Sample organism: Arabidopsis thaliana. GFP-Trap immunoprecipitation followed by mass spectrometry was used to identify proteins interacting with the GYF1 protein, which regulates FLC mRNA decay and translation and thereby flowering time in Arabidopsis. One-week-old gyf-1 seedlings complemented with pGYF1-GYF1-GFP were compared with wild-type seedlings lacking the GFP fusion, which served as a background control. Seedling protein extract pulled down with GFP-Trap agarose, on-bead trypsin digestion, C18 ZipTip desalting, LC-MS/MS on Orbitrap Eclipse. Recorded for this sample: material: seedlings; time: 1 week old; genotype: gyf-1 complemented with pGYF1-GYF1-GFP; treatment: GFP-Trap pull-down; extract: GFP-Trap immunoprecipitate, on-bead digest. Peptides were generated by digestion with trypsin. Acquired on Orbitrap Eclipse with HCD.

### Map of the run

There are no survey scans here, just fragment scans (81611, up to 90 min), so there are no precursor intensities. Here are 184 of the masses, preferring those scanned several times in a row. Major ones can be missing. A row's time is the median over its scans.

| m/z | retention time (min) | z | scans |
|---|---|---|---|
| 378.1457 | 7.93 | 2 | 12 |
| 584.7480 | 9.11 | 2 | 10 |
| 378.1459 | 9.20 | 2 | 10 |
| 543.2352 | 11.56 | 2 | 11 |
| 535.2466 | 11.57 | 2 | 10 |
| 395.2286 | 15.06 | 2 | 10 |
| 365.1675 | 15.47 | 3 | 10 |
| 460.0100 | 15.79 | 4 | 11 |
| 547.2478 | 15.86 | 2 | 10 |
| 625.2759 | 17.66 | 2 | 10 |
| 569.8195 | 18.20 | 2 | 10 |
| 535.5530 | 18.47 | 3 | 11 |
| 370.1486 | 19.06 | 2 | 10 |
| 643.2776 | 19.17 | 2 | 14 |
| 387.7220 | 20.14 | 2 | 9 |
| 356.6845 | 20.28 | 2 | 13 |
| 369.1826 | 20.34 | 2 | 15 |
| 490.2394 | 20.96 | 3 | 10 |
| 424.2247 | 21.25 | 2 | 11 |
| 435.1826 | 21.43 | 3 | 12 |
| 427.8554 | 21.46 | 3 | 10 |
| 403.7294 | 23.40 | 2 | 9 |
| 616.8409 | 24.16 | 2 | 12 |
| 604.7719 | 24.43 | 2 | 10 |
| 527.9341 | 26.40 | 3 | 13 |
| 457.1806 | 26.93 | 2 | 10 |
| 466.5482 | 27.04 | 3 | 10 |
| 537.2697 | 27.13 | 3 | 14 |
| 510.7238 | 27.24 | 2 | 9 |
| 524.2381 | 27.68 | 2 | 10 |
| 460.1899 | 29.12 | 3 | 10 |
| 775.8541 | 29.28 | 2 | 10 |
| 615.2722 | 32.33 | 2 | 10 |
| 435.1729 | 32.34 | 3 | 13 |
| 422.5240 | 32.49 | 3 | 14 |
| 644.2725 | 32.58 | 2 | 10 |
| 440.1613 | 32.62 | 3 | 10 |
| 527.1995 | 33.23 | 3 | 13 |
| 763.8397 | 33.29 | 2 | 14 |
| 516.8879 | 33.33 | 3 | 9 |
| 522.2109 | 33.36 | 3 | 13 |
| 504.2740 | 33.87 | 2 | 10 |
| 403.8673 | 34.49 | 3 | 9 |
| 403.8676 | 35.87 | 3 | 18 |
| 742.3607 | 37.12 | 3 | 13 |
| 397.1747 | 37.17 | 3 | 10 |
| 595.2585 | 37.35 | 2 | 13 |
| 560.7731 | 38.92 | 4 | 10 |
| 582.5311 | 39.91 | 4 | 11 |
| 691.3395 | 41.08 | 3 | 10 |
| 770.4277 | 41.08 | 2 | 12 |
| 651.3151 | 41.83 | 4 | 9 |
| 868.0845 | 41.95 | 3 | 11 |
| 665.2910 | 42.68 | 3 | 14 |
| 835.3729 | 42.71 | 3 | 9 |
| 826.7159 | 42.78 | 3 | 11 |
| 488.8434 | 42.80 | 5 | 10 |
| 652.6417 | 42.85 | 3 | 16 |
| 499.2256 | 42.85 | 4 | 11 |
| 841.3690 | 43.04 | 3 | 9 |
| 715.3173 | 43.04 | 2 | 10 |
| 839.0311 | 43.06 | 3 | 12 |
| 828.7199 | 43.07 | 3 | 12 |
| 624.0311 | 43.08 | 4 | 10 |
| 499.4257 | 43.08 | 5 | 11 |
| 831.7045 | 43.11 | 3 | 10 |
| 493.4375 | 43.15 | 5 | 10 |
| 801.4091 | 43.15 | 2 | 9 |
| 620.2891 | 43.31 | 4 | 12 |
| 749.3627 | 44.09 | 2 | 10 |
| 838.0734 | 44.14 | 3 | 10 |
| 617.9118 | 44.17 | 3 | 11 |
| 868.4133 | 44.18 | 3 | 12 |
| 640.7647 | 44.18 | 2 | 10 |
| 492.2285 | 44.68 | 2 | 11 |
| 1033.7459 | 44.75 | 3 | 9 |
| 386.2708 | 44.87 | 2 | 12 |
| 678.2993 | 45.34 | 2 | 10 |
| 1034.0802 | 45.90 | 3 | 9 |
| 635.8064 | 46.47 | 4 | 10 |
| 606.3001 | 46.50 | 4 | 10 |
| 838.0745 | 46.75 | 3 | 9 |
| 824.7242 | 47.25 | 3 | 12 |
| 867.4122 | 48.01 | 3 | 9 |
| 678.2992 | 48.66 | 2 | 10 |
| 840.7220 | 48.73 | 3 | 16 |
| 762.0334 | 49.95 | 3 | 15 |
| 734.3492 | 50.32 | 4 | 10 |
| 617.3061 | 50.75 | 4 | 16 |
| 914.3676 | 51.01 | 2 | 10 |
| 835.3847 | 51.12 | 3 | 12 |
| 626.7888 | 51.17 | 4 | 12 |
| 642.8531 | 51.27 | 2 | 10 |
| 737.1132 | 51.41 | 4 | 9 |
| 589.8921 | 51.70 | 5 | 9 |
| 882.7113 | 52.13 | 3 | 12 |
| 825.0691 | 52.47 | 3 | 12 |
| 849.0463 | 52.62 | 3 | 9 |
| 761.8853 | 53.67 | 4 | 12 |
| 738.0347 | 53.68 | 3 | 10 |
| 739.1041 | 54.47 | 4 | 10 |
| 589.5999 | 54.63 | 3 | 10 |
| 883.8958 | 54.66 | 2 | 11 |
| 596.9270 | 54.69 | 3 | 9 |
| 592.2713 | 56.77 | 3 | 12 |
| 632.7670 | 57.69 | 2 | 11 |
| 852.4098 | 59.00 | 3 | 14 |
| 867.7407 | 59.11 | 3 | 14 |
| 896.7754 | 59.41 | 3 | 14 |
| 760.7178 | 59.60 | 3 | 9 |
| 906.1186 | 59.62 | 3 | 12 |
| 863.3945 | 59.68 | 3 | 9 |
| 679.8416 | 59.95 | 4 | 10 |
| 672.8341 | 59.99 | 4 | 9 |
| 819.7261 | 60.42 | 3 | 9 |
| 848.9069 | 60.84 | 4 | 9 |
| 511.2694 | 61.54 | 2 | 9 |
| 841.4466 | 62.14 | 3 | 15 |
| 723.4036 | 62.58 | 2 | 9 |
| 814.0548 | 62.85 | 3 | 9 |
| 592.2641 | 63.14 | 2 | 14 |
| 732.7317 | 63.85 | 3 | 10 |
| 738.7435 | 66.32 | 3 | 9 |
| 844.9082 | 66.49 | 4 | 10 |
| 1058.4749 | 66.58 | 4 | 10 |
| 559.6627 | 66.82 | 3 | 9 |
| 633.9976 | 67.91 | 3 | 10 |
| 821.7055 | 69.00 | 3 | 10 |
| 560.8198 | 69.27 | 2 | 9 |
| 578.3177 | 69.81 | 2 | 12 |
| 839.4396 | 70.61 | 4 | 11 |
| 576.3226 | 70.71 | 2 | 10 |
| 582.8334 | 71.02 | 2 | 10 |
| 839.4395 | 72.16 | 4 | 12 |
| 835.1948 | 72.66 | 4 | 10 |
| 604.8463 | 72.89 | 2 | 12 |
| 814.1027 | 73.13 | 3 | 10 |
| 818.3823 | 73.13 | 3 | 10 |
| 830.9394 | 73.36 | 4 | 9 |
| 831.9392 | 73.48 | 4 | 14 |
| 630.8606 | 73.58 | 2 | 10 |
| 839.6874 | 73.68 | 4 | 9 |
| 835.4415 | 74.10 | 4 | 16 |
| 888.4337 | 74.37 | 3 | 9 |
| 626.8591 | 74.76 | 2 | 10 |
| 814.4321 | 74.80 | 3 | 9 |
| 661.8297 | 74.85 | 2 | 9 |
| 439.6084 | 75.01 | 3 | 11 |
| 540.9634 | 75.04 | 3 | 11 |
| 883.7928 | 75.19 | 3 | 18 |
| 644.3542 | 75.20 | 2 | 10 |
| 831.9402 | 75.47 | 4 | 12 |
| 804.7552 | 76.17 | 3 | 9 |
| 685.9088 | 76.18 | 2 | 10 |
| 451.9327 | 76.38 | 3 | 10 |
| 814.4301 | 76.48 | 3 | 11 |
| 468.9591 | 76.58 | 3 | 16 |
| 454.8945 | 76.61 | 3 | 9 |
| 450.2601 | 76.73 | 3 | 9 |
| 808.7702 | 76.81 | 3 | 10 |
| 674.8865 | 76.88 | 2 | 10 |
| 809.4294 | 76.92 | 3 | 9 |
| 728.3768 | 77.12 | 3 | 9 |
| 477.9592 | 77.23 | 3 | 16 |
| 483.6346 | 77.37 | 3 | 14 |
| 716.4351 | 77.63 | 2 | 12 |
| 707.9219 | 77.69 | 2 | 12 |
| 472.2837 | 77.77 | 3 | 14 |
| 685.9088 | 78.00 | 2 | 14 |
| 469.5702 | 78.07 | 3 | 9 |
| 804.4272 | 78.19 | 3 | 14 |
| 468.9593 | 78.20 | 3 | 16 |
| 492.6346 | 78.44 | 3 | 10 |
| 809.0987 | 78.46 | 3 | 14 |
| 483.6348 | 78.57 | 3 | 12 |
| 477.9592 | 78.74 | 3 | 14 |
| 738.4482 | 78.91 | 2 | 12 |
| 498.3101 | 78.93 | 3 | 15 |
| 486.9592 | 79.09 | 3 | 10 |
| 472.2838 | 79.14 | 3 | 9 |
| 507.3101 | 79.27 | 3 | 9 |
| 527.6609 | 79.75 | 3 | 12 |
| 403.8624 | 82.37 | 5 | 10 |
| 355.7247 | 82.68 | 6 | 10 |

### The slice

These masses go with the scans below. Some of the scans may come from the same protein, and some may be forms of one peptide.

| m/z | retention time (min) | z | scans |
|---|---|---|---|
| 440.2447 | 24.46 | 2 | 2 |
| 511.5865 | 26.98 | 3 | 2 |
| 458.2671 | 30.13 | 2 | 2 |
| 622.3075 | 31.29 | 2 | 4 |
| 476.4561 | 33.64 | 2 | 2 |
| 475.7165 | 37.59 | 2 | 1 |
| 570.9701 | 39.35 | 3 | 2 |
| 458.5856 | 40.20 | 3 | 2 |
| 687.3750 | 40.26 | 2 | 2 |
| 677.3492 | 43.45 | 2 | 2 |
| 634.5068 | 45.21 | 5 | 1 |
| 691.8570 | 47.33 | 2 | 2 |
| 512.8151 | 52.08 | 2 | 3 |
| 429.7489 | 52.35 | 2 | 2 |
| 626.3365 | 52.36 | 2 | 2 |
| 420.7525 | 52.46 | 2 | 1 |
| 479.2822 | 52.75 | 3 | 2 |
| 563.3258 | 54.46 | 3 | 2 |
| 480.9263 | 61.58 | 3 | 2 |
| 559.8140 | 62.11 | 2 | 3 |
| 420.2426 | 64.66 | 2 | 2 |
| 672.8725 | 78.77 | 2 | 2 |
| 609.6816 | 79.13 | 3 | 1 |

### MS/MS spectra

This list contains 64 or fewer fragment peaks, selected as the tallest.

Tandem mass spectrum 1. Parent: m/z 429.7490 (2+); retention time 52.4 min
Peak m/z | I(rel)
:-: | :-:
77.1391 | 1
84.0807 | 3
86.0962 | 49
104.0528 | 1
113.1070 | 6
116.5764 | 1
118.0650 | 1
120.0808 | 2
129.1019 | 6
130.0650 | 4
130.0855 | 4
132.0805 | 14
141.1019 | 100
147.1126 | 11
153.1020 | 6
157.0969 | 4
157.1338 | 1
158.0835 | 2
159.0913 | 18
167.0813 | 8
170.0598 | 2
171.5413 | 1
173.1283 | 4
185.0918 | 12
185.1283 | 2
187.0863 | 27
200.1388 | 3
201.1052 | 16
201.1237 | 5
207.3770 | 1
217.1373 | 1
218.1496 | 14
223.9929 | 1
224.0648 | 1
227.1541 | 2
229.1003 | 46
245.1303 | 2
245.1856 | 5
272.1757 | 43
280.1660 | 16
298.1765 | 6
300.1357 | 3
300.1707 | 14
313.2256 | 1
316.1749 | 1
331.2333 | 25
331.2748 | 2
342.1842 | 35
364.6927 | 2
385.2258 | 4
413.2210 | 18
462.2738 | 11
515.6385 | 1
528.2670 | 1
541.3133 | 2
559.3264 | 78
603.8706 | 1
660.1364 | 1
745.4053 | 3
Ions assigned: 147.1126 [y1], 218.1496 [y2], 331.2333 [y3], 462.2738 [y4], 559.3264 [y5], 280.1660 [y5(2+)], 745.4053 [y6], 300.1707 [b2], 528.2670 [b4], 129.1019 [y1-18], 130.0855 [y1-17], 200.1388 [y2-18], 201.1237 [y2-17], 313.2256 [y3-18], 364.6927 [y6-17(2+)], 272.1757 [a2], 157.1338 [internal LA-28], 185.1283 [internal LA], 201.1052 [internal PM-28], 217.1373 [internal ML-28], 229.1003 [internal PM], 245.1303 [internal ML], 342.1842 [internal PML], 413.2210 [internal PMLA], 84.0807 [immonium K-17], 86.0962 [immonium L/I], 104.0528 [immonium M], 159.0913 [immonium W]
Best match: LWPMLAK [0.99]
From: Elongation factor 2 (LOS1, Q9ASR1) (or a close relative)

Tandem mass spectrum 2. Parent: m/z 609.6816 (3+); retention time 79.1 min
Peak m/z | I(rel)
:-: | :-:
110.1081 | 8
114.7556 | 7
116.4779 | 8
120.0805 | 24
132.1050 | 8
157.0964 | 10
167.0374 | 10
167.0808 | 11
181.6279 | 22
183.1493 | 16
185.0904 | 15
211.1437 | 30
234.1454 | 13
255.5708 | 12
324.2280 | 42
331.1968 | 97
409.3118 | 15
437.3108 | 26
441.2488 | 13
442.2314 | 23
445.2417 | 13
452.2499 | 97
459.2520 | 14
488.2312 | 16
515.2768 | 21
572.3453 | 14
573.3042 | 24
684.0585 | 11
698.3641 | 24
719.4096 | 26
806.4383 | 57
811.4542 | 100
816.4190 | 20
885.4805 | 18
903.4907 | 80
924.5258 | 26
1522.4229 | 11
Ions assigned: 234.1454 [y2], 331.1968 [y3], 459.2520 [y4], 719.4096 [y6], 806.4383 [y7], 903.4907 [y8], 452.2499 [y8(2+)], 211.1437 [b2], 324.2280 [b3], 437.3108 [b4], 811.4542 [b8], 157.0964 [y3-18(2+)], 441.2488 [y4-18], 442.2314 [y4-17], 885.4805 [y8-18], 183.1493 [a2], 167.0808 [internal PS-18], 185.0904 [internal PS], 445.2417 [internal LPSF], 573.3042 [internal PSFLQ], 120.0805 [immonium F]
Best match: LPLITTGDLPSFLQPSK [0.99]
From: UDP-glycosyltransferase 75C1 (UGT75C1, Q0WW21)

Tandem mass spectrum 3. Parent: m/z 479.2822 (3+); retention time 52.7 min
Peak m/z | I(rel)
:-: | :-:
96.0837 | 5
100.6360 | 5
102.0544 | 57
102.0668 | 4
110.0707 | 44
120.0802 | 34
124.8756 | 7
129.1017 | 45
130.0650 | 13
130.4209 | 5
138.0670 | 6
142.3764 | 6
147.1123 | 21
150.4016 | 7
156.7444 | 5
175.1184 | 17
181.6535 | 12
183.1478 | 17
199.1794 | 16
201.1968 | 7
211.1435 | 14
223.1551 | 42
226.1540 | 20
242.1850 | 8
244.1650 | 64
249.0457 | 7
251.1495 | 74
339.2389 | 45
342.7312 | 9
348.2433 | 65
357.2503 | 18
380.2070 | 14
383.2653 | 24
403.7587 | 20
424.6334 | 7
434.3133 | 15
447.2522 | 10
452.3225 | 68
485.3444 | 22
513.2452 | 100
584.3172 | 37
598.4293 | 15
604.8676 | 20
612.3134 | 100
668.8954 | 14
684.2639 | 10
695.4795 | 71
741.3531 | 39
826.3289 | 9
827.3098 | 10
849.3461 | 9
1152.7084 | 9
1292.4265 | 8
Ions assigned: 147.1123 [y1], 244.1650 [y2], 357.2503 [y3], 485.3444 [y4], 598.4293 [y5], 695.4795 [y6], 348.2433 [y6(2+)], 251.1495 [b2], 513.2452 [b4], 612.3134 [b5], 741.3531 [b6], 129.1017 [y1-18], 226.1540 [y2-18], 339.2389 [y3-18], 403.7587 [y7-18(2+)], 380.2070 [b3-18], 223.1551 [a2], 584.3172 [a5], 183.1478 [internal PI-28], 211.1435 [internal PI], 242.1850 [internal IK], 452.3225 [internal PIKL], 102.0544 [immonium E], 110.0707 [immonium H], 120.0802 [immonium F]
Best match: HLFDVEPIKLPK [0.99]
From: UDP-glycosyltransferase 75C1 (UGT75C1, Q0WW21)

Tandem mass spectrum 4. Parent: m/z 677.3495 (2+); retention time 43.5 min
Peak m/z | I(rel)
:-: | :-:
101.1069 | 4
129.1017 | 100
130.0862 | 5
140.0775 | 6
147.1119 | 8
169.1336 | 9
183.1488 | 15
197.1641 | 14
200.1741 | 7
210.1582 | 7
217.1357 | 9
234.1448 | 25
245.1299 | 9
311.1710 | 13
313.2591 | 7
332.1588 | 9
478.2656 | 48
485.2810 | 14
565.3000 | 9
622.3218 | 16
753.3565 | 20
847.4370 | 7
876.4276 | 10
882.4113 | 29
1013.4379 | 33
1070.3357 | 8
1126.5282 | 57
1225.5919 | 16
Ions assigned: 147.1119 [y1], 234.1448 [y2], 478.2656 [y4], 565.3000 [y5], 622.3218 [y6], 753.3565 [y7], 882.4113 [y8], 1013.4379 [y9], 1126.5282 [y10], 1225.5919 [y11], 876.4276 [b8], 129.1017 [y1-18], 130.0862 [y1-17], 210.1582 [b2-18], 101.1069 [a1], 200.1741 [a2], 313.2591 [a3], 217.1357 [internal LM-28], 245.1299 [internal LM], 332.1588 [internal SPF]
Best match: KVLMEMGSPFSK [0.99]
From: Glutamate--glyoxylate aminotransferase 1 (GGAT1, Q9LR30)

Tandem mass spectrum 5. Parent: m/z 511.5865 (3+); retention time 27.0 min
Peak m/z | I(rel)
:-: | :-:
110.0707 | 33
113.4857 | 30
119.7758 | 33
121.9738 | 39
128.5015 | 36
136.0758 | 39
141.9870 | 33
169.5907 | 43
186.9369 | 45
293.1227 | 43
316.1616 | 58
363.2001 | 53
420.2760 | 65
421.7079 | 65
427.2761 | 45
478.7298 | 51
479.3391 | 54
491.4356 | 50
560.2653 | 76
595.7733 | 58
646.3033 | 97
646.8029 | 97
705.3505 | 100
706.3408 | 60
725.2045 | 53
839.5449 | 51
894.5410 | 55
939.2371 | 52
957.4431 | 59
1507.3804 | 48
Ions assigned: 363.2001 [y3], 705.3505 [y6], 421.7079 [y7(2+)], 478.7298 [y8(2+)], 560.2653 [y9(2+)], 646.3033 [y11(2+)], 110.0707 [immonium H], 136.0758 [immonium Y], 646.8029 [y11(2+) isotope]
Best match: AGLTAYNHNLDTSR [0.99]
From: Biotin synthase, mitochondrial (BIO2, P54967)

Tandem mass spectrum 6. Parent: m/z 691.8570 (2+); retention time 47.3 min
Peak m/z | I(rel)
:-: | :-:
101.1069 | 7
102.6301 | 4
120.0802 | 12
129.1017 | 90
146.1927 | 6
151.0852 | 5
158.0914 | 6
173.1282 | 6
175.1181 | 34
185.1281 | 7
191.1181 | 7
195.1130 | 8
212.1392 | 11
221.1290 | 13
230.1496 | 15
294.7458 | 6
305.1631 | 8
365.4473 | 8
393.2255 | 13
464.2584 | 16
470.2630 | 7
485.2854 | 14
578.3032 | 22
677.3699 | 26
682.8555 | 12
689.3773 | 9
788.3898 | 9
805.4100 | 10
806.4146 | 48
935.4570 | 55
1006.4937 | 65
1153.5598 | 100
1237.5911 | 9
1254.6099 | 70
Ions assigned: 175.1181 [y1], 393.2255 [y3], 464.2584 [y4], 578.3032 [y5], 677.3699 [y6], 806.4146 [y7], 935.4570 [y8], 1006.4937 [y9], 1153.5598 [y10], 1254.6099 [y11], 230.1496 [b2], 805.4100 [b7], 158.0914 [y1-17], 305.1631 [y2-17], 1237.5911 [y11-17], 212.1392 [b2-18], 101.1069 [a1], 682.8555 [p-18(2+)], 120.0802 [immonium F]
Best match: KTFAEEVNAAFR [0.99]
From: Glyceraldehyde-3-phosphate dehydrogenase GAPA1, chloroplastic (GAPA1, P25856) (or a close relative)

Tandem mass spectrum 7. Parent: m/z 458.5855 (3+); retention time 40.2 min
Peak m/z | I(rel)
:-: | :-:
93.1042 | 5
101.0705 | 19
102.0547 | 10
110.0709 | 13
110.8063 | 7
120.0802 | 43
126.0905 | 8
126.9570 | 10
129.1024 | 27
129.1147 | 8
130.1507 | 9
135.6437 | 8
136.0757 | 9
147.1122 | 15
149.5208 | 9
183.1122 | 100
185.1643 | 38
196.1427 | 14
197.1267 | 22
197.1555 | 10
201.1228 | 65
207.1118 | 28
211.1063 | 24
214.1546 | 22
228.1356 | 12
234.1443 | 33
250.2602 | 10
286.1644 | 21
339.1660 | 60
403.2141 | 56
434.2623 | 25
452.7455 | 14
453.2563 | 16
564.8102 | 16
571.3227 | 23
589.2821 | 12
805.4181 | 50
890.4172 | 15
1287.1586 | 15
Ions assigned: 147.1122 [y1], 234.1443 [y2], 434.2623 [y4], 571.3227 [y5], 286.1644 [y5(2+)], 805.4181 [y7], 403.2141 [y7(2+)], 452.7455 [y8(2+)], 129.1024 [y1-18], 564.8102 [y10-17(2+)], 211.1063 [b2-18], 339.1660 [b3-18], 102.0547 [a1], 201.1228 [a2], 228.1356 [internal VQ], 101.0705 [immonium Q], 110.0709 [immonium H], 120.0802 [immonium F]
Best match: EVQLVSFHTVSK [0.99]
From: Glutamate--glyoxylate aminotransferase 1 (GGAT1, Q9LR30)

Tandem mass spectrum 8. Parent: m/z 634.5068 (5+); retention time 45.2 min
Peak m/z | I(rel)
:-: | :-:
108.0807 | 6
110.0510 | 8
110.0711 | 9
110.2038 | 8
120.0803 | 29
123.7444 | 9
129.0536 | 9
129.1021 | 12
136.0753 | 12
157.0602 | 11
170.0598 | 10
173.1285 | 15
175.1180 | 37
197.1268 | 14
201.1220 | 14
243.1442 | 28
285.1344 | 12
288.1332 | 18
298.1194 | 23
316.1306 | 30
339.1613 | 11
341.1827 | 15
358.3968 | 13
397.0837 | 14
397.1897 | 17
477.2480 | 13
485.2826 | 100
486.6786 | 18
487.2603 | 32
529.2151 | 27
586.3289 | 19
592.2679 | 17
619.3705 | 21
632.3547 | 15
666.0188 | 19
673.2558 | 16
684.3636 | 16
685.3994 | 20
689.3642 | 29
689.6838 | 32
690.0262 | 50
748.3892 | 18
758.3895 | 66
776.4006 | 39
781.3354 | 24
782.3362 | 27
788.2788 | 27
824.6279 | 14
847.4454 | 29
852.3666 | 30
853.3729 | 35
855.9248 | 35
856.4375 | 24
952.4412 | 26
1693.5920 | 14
Ions assigned: 175.1180 [y1], 487.2603 [y4], 586.3289 [y5], 685.3994 [y6], 477.2480 [y8(2+)], 855.9248 [y15(2+)], 666.0188 [y18(3+)], 689.6838 [y19(3+)], 285.1344 [b2], 673.2558 [b6], 788.2788 [b7], 486.6786 [b9-17(2+)], 110.0711 [immonium H], 120.0803 [immonium F]
Best match: HFDGSEDNSLAATLSEKPSQTHMVVPSQR [0.90]
From: Trifunctional UDP-glucose 4,6-dehydratase/UDP-4-keto-6-deoxy-D-glucose 3,5-epimerase/UDP-4-keto-L-rhamnose-reductase RHM1 (RHM1, Q9SYM5)

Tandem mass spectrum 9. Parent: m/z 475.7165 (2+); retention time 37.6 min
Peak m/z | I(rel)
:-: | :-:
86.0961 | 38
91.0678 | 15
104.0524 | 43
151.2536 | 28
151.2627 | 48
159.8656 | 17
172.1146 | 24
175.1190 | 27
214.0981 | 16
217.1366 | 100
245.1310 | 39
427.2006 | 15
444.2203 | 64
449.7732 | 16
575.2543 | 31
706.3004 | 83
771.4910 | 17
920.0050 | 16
Ions assigned: 175.1190 [y1], 444.2203 [y4], 575.2543 [y5], 706.3004 [y6], 245.1310 [b2], 214.0981 [y4-17(2+)], 217.1366 [a2], 86.0961 [immonium L/I], 104.0524 [immonium M]
Best match: MLMMPGDR [0.99]
From: Trifunctional UDP-glucose 4,6-dehydratase/UDP-4-keto-6-deoxy-D-glucose 3,5-epimerase/UDP-4-keto-L-rhamnose-reductase RHM3 (RHM3, Q9LH76)

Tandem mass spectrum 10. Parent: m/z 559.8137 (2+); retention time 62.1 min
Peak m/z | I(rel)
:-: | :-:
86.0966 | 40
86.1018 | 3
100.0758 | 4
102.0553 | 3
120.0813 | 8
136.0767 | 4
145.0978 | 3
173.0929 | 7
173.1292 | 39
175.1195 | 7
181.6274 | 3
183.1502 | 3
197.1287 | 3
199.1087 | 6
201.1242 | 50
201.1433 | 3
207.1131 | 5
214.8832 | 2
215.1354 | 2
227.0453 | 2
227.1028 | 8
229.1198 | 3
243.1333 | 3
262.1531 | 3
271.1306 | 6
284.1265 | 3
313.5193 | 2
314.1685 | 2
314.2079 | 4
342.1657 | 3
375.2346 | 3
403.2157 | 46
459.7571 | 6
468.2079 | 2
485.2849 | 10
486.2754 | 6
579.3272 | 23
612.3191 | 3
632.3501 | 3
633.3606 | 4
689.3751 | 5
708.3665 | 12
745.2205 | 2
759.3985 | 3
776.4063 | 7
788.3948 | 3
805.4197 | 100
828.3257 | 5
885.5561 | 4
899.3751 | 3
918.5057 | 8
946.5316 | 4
Ions assigned: 175.1195 [y1], 262.1531 [y2], 375.2346 [y3], 579.3272 [y5], 708.3665 [y6], 805.4197 [y7], 403.2157 [y7(2+)], 918.5057 [y8], 459.7571 [y8(2+)], 201.1242 [b2], 314.2079 [b3], 788.3948 [y7-17], 173.1292 [a2], 199.1087 [internal PE-28], 227.1028 [internal PE], 284.1265 [internal PEG], 86.0966 [immonium L/I], 102.0553 [immonium E], 120.0813 [immonium F]
Best match: SLLPEGFLSR [0.99]
From: UDP-glycosyltransferase 88A1 (UGT88A1, Q9LK73)

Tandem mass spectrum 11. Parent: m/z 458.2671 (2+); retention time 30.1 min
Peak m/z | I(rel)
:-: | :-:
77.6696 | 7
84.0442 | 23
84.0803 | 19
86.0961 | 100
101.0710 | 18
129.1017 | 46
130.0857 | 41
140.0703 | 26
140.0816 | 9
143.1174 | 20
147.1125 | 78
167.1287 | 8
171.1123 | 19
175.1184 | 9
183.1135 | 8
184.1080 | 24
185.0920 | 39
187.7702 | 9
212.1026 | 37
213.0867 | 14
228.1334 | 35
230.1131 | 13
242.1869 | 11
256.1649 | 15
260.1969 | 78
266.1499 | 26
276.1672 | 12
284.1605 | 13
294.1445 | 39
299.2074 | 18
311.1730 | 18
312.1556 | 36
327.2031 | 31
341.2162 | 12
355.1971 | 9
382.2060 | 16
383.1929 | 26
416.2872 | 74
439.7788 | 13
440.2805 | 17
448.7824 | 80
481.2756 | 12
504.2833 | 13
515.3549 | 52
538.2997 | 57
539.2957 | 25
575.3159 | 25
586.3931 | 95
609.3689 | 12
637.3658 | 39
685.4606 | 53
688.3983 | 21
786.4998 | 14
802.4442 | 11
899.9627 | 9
Ions assigned: 175.1184 [y1], 276.1672 [y2], 504.2833 [y4], 575.3159 [y5], 688.3983 [y6], 802.4442 [y7], 228.1334 [b2], 341.2162 [b3], 84.0442 [immonium E-18], 86.0961 [immonium L/I]
Best match: INIAVETR [0.99]
From: Threonine--tRNA ligase, chloroplastic/mitochondrial 2 (EMB2761, F4IFC5)

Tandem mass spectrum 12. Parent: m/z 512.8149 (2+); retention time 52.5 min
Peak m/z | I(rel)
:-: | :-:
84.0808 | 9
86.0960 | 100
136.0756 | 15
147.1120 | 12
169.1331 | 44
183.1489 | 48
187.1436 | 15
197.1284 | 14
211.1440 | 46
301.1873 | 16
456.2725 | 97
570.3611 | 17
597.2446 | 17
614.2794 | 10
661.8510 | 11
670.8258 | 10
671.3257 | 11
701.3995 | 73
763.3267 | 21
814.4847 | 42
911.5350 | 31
Ions assigned: 147.1120 [y1], 301.1873 [y3], 570.3611 [y6], 701.3995 [y7], 814.4847 [y8], 911.5350 [y9], 456.2725 [y9(2+)], 211.1440 [b2], 183.1489 [a2], 84.0808 [immonium K-17], 86.0960 [immonium L/I]
Best match: IPLMAVVGPK [0.99]
From: Threonine--tRNA ligase, chloroplastic/mitochondrial 2 (EMB2761, F4IFC5)

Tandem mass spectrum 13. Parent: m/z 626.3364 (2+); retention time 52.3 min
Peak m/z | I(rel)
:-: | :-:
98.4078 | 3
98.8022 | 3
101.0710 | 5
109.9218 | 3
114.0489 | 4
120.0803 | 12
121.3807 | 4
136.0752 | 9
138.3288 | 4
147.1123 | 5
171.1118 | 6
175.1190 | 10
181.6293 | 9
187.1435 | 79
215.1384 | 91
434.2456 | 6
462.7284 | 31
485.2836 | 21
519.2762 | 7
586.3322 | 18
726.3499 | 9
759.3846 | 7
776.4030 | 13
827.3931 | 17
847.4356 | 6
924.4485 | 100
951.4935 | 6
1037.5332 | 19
Ions assigned: 147.1123 [y1], 434.2456 [y4], 726.3499 [y6], 827.3931 [y7], 924.4485 [y8], 462.7284 [y8(2+)], 1037.5332 [y9], 519.2762 [y9(2+)], 215.1384 [b2], 187.1435 [a2], 136.0752 [immonium Y]
Best match: TIIPTEYMGVK [0.99]
From: Fe-S cluster assembly factor HCF101, chloroplastic (HCF101, Q6STH5)

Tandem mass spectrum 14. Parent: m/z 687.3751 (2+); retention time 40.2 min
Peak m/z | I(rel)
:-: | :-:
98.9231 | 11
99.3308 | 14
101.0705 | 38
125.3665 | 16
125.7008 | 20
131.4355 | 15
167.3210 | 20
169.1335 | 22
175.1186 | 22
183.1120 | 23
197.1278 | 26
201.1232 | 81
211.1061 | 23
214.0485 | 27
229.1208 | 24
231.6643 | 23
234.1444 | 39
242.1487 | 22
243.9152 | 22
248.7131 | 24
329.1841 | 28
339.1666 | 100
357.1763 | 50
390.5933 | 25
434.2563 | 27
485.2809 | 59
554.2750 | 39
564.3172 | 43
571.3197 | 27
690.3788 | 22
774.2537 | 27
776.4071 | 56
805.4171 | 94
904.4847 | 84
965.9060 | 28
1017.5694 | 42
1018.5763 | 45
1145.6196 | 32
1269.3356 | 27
The same neutral mass as scan 7, at another charge and at about the same time. The peaks in common include that scan's y2, y4, y5 and y7.
Ions assigned: 234.1444 [y2], 434.2563 [y4], 571.3197 [y5], 805.4171 [y7], 904.4847 [y8], 1017.5694 [y9], 1145.6196 [y10], 229.1208 [b2], 357.1763 [b3], 564.3172 [y10-18(2+)], 211.1061 [b2-18], 339.1666 [b3-18], 201.1232 [a2], 329.1841 [a3], 242.1487 [internal QL], 101.0705 [immonium Q], 1018.5763 [y9 isotope]
Best match: EVQLVSFHTVSK [0.99]
From: Glutamate--glyoxylate aminotransferase 1 (GGAT1, Q9LR30)

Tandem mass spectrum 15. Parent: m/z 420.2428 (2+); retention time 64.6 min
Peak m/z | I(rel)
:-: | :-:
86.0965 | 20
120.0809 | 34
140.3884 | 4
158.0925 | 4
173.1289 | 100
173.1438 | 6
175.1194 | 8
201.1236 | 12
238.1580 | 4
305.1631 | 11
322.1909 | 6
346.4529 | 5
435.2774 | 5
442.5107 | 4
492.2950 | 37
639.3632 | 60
Ions assigned: 175.1194 [y1], 322.1909 [y2], 435.2774 [y3], 492.2950 [y4], 639.3632 [y5], 201.1236 [b2], 158.0925 [y1-17], 305.1631 [y2-17], 173.1289 [a2], 86.0965 [immonium L/I], 120.0809 [immonium F]
Best match: SLFGIFR [0.99]
From: Probable mitochondrial saccharopine dehydrogenase-like oxidoreductase At5g39410 (At5g39410, Q8LGI2)

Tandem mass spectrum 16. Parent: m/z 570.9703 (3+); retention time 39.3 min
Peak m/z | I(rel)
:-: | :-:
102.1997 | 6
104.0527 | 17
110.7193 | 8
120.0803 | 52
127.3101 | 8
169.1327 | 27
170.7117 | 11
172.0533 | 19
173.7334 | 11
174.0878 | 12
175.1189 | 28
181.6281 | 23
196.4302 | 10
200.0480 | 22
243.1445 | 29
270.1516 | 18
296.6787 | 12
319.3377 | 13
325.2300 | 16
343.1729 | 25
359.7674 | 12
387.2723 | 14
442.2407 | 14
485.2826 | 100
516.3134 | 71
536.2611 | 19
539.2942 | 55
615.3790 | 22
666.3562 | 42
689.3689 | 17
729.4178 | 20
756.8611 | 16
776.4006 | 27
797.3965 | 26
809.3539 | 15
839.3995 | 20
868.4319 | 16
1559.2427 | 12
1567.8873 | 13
Ions assigned: 175.1189 [y1], 387.2723 [y3], 516.3134 [y4], 615.3790 [y5], 729.4178 [y6], 666.3562 [b7], 797.3965 [b8], 868.4319 [b9], 104.0527 [immonium M]
Best match: TALHTAAMANNVELVR [0.99]
From: E3 ubiquitin-protein ligase KEG (KEG, Q9FY48)

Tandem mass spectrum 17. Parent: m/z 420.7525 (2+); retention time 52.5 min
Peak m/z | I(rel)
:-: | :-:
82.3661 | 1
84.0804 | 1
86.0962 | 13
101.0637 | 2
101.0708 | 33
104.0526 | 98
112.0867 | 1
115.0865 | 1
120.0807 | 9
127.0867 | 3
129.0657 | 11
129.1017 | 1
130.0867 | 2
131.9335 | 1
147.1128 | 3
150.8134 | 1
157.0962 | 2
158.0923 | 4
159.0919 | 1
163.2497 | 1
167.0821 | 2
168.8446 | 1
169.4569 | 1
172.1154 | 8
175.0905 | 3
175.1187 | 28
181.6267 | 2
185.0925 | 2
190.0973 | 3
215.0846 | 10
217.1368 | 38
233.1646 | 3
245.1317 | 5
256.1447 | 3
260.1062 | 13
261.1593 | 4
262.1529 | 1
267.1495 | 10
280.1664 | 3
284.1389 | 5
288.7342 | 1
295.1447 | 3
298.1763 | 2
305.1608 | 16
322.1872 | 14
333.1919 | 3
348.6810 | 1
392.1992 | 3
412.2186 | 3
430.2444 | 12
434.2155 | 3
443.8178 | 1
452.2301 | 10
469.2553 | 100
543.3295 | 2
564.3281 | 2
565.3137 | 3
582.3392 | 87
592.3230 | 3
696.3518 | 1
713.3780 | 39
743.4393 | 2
Ions assigned: 147.1128 [y1], 333.1919 [y2], 430.2444 [y3], 543.3295 [y4], 743.4393 [y6], 185.0925 [b2], 298.1763 [b3], 129.1017 [y1-18], 130.0867 [y1-17], 167.0821 [b2-18], 280.1664 [b3-18], 157.0962 [a2], 84.0804 [immonium K-17], 86.0962 [immonium L/I], 159.0919 [immonium W]
Best match: PSLLPWK [0.80]
From: Glyceraldehyde-3-phosphate dehydrogenase GAPA1, chloroplastic (GAPA1, P25856), if the peptide is right

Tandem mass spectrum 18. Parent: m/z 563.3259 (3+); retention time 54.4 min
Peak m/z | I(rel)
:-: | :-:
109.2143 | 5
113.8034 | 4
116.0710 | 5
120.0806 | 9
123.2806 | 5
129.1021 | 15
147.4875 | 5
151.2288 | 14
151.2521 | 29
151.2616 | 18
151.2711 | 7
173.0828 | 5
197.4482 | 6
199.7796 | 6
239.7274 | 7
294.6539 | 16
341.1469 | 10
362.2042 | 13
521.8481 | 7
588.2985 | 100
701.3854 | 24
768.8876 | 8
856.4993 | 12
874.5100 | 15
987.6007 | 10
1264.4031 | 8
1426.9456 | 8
Ions assigned: 362.2042 [y3], 588.2985 [y5], 294.6539 [y5(2+)], 701.3854 [y6], 874.5100 [b8], 987.6007 [b9], 129.1021 [y1-18], 116.0710 [y2-17(2+)], 856.4993 [b8-18], 341.1469 [internal PEN], 120.0806 [immonium F]
Best match: IFKPSLSTIIPENTK [0.90]
From: CBS domain-containing protein CBSCBSPB4 (CBSCBSPB4, Q0WLC7)

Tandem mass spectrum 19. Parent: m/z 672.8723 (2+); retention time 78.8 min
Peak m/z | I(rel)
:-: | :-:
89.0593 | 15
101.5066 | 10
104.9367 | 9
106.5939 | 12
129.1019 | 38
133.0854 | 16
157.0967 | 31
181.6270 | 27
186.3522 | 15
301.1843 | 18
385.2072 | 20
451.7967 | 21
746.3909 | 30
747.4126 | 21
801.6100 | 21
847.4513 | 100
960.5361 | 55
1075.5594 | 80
Ions assigned: 847.4513 [y7], 960.5361 [y8], 1075.5594 [y9], 157.0967 [b2], 385.2072 [b4], 129.1019 [a2]
Best match: GVLDLTEEILSR [0.90]
From: Threonine--tRNA ligase, chloroplastic/mitochondrial 2 (EMB2761, F4IFC5)

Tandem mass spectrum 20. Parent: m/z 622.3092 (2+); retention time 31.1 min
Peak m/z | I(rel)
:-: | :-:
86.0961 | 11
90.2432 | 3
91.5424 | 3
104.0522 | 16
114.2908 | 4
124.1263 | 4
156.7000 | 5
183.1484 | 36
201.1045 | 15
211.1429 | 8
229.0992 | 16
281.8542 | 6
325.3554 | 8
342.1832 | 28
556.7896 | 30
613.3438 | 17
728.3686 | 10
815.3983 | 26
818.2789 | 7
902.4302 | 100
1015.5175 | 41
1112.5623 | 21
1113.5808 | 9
Ions assigned: 613.3438 [y5], 728.3686 [y6], 815.3983 [y7], 902.4302 [y8], 1015.5175 [y9], 1112.5623 [y10], 556.7896 [y10(2+)], 229.0992 [b2], 342.1832 [b3], 201.1045 [a2], 183.1484 [internal PI-28], 211.1429 [internal PI], 86.0961 [immonium L/I], 104.0522 [immonium M]
Best match: MPISSDLNNPR [0.99]
From: Trifunctional UDP-glucose 4,6-dehydratase/UDP-4-keto-6-deoxy-D-glucose 3,5-epimerase/UDP-4-keto-L-rhamnose-reductase RHM1 (RHM1, Q9SYM5) (or a close relative)

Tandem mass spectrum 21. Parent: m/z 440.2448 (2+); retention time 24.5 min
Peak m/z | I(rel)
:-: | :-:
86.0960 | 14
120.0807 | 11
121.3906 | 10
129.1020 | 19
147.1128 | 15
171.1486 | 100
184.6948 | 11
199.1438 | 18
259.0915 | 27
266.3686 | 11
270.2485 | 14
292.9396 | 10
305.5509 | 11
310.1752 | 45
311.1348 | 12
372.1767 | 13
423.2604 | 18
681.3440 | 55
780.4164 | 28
Ions assigned: 147.1128 [y1], 310.1752 [y2], 423.2604 [y3], 681.3440 [y5], 780.4164 [y6], 199.1438 [b2], 129.1020 [y1-18], 171.1486 [a2], 259.0915 [internal EE], 372.1767 [internal EEI], 86.0960 [immonium L/I]
Best match: VVEEIYK [0.99]
From: Glutamate--glyoxylate aminotransferase 1 (GGAT1, Q9LR30)

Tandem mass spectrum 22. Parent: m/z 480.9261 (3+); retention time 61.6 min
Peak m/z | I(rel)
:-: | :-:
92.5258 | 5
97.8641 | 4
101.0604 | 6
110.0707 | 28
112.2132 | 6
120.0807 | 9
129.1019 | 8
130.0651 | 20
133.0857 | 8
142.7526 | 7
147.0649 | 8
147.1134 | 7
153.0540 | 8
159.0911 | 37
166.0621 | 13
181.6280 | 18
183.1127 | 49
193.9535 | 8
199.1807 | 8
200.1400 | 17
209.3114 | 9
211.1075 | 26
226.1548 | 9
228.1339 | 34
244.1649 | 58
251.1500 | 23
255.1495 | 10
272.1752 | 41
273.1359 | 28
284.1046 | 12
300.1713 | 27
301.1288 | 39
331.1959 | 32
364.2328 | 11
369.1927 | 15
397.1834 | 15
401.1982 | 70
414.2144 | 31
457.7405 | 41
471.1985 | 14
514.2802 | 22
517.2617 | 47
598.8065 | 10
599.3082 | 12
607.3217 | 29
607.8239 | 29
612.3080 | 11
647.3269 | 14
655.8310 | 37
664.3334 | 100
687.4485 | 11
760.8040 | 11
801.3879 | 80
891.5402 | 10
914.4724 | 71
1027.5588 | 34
Ions assigned: 147.1134 [y1], 244.1649 [y2], 331.1959 [y3], 517.2617 [y5], 664.3334 [y6], 801.3879 [y7], 401.1982 [y7(2+)], 914.4724 [y8], 457.7405 [y8(2+)], 1027.5588 [y9], 514.2802 [y9(2+)], 607.3217 [y10(2+)], 228.1339 [b2], 414.2144 [b3], 599.3082 [b10(2+)], 129.1019 [y1-18], 226.1548 [y2-18], 598.8065 [y10-17(2+)], 655.8310 [y11-17(2+)], 211.1075 [b2-17], 397.1834 [b3-17], 200.1400 [a2], 251.1500 [internal LH], 272.1752 [internal WL-28], 273.1359 [internal NW-28], 300.1713 [internal WL], 301.1288 [internal NW], 364.2328 [internal LLH], 471.1985 [internal HFGE], 110.0707 [immonium H], 120.0807 [immonium F], 159.0911 [immonium W], 607.8239 [y10(2+) isotope]
Best match: LNWLLHFGESPK [0.99]
From: 2-hydroxyacyl-CoA lyase (HACL, Q9LF46)

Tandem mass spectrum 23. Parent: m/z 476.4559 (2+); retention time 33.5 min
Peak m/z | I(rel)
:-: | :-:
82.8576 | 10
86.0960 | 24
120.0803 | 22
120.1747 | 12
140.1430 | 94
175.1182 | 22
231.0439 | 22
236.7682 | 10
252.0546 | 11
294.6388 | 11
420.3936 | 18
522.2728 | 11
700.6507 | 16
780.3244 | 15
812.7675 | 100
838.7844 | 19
Ions assigned: -
Best match: unidentified

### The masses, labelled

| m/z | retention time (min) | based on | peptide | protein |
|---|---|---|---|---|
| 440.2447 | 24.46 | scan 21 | VVEEIYK | GGAT1 |
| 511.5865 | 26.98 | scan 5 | AGLTAYNHNLDTSR | BIO2 |
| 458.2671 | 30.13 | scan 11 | INIAVETR | EMB2761 |
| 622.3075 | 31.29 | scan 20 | MPISSDLNNPR | RHM1 (or a close relative) |
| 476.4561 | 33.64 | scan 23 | unknown | - |
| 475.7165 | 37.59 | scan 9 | MLMMPGDR | RHM3 |
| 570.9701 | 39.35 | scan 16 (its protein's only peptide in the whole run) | TALHTAAMANNVELVR | KEG (rests on one peptide) |
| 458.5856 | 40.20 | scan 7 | EVQLVSFHTVSK | GGAT1 |
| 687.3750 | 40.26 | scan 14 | EVQLVSFHTVSK | GGAT1 |
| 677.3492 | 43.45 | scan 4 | KVLMEMGSPFSK | GGAT1 |
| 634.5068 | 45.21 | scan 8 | HFDGSEDNSLAATLSEKPSQTHMVVPSQR | RHM1 |
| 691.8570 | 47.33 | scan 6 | KTFAEEVNAAFR | GAPA1 (or a close relative) |
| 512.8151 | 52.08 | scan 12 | IPLMAVVGPK | EMB2761 |
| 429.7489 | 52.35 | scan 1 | LWPMLAK | LOS1 (or a close relative) |
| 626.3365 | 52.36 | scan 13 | TIIPTEYMGVK | HCF101 |
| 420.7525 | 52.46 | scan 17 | PSLLPWK (uncertain) | GAPA1, if the peptide is right |
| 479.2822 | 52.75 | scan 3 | HLFDVEPIKLPK | UGT75C1 |
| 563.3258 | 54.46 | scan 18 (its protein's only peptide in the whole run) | IFKPSLSTIIPENTK | CBSCBSPB4 (rests on one peptide) |
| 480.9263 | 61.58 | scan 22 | LNWLLHFGESPK | HACL |
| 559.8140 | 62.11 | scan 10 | SLLPEGFLSR | UGT88A1 |
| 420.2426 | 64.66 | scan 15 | SLFGIFR | At5g39410 |
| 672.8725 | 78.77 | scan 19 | GVLDLTEEILSR | EMB2761 |
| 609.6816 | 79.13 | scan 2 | LPLITTGDLPSFLQPSK | UGT75C1 |

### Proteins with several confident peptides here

- Scans 2 and 3: 2 peptides of UDP-glycosyltransferase 75C1 (UGT75C1, Q0WW21). These scans cover residues 161-189 of its 456 residues.
- Scans 4, 7, 14 and 21: 3 peptides of Glutamate--glyoxylate aminotransferase 1 (GGAT1, Q9LR30). These scans cover residues 268-291 and 313-319 of its 481 residues.
- Scans 8 and 20: 2 peptides of Trifunctional UDP-glucose 4,6-dehydratase/UDP-4-keto-6-deoxy-D-glucose 3,5-epimerase/UDP-4-keto-L-rhamnose-reductase RHM1 (RHM1, Q9SYM5). These scans cover residues 347-375 and 540-550 of its 669 residues. 1 of the peptides could also come from a close relative.
- Scans 11, 12 and 19: 3 peptides of Threonine--tRNA ligase, chloroplastic/mitochondrial 2 (EMB2761, F4IFC5). These scans cover residues 412-423, 602-611 and 640-647 of its 650 residues.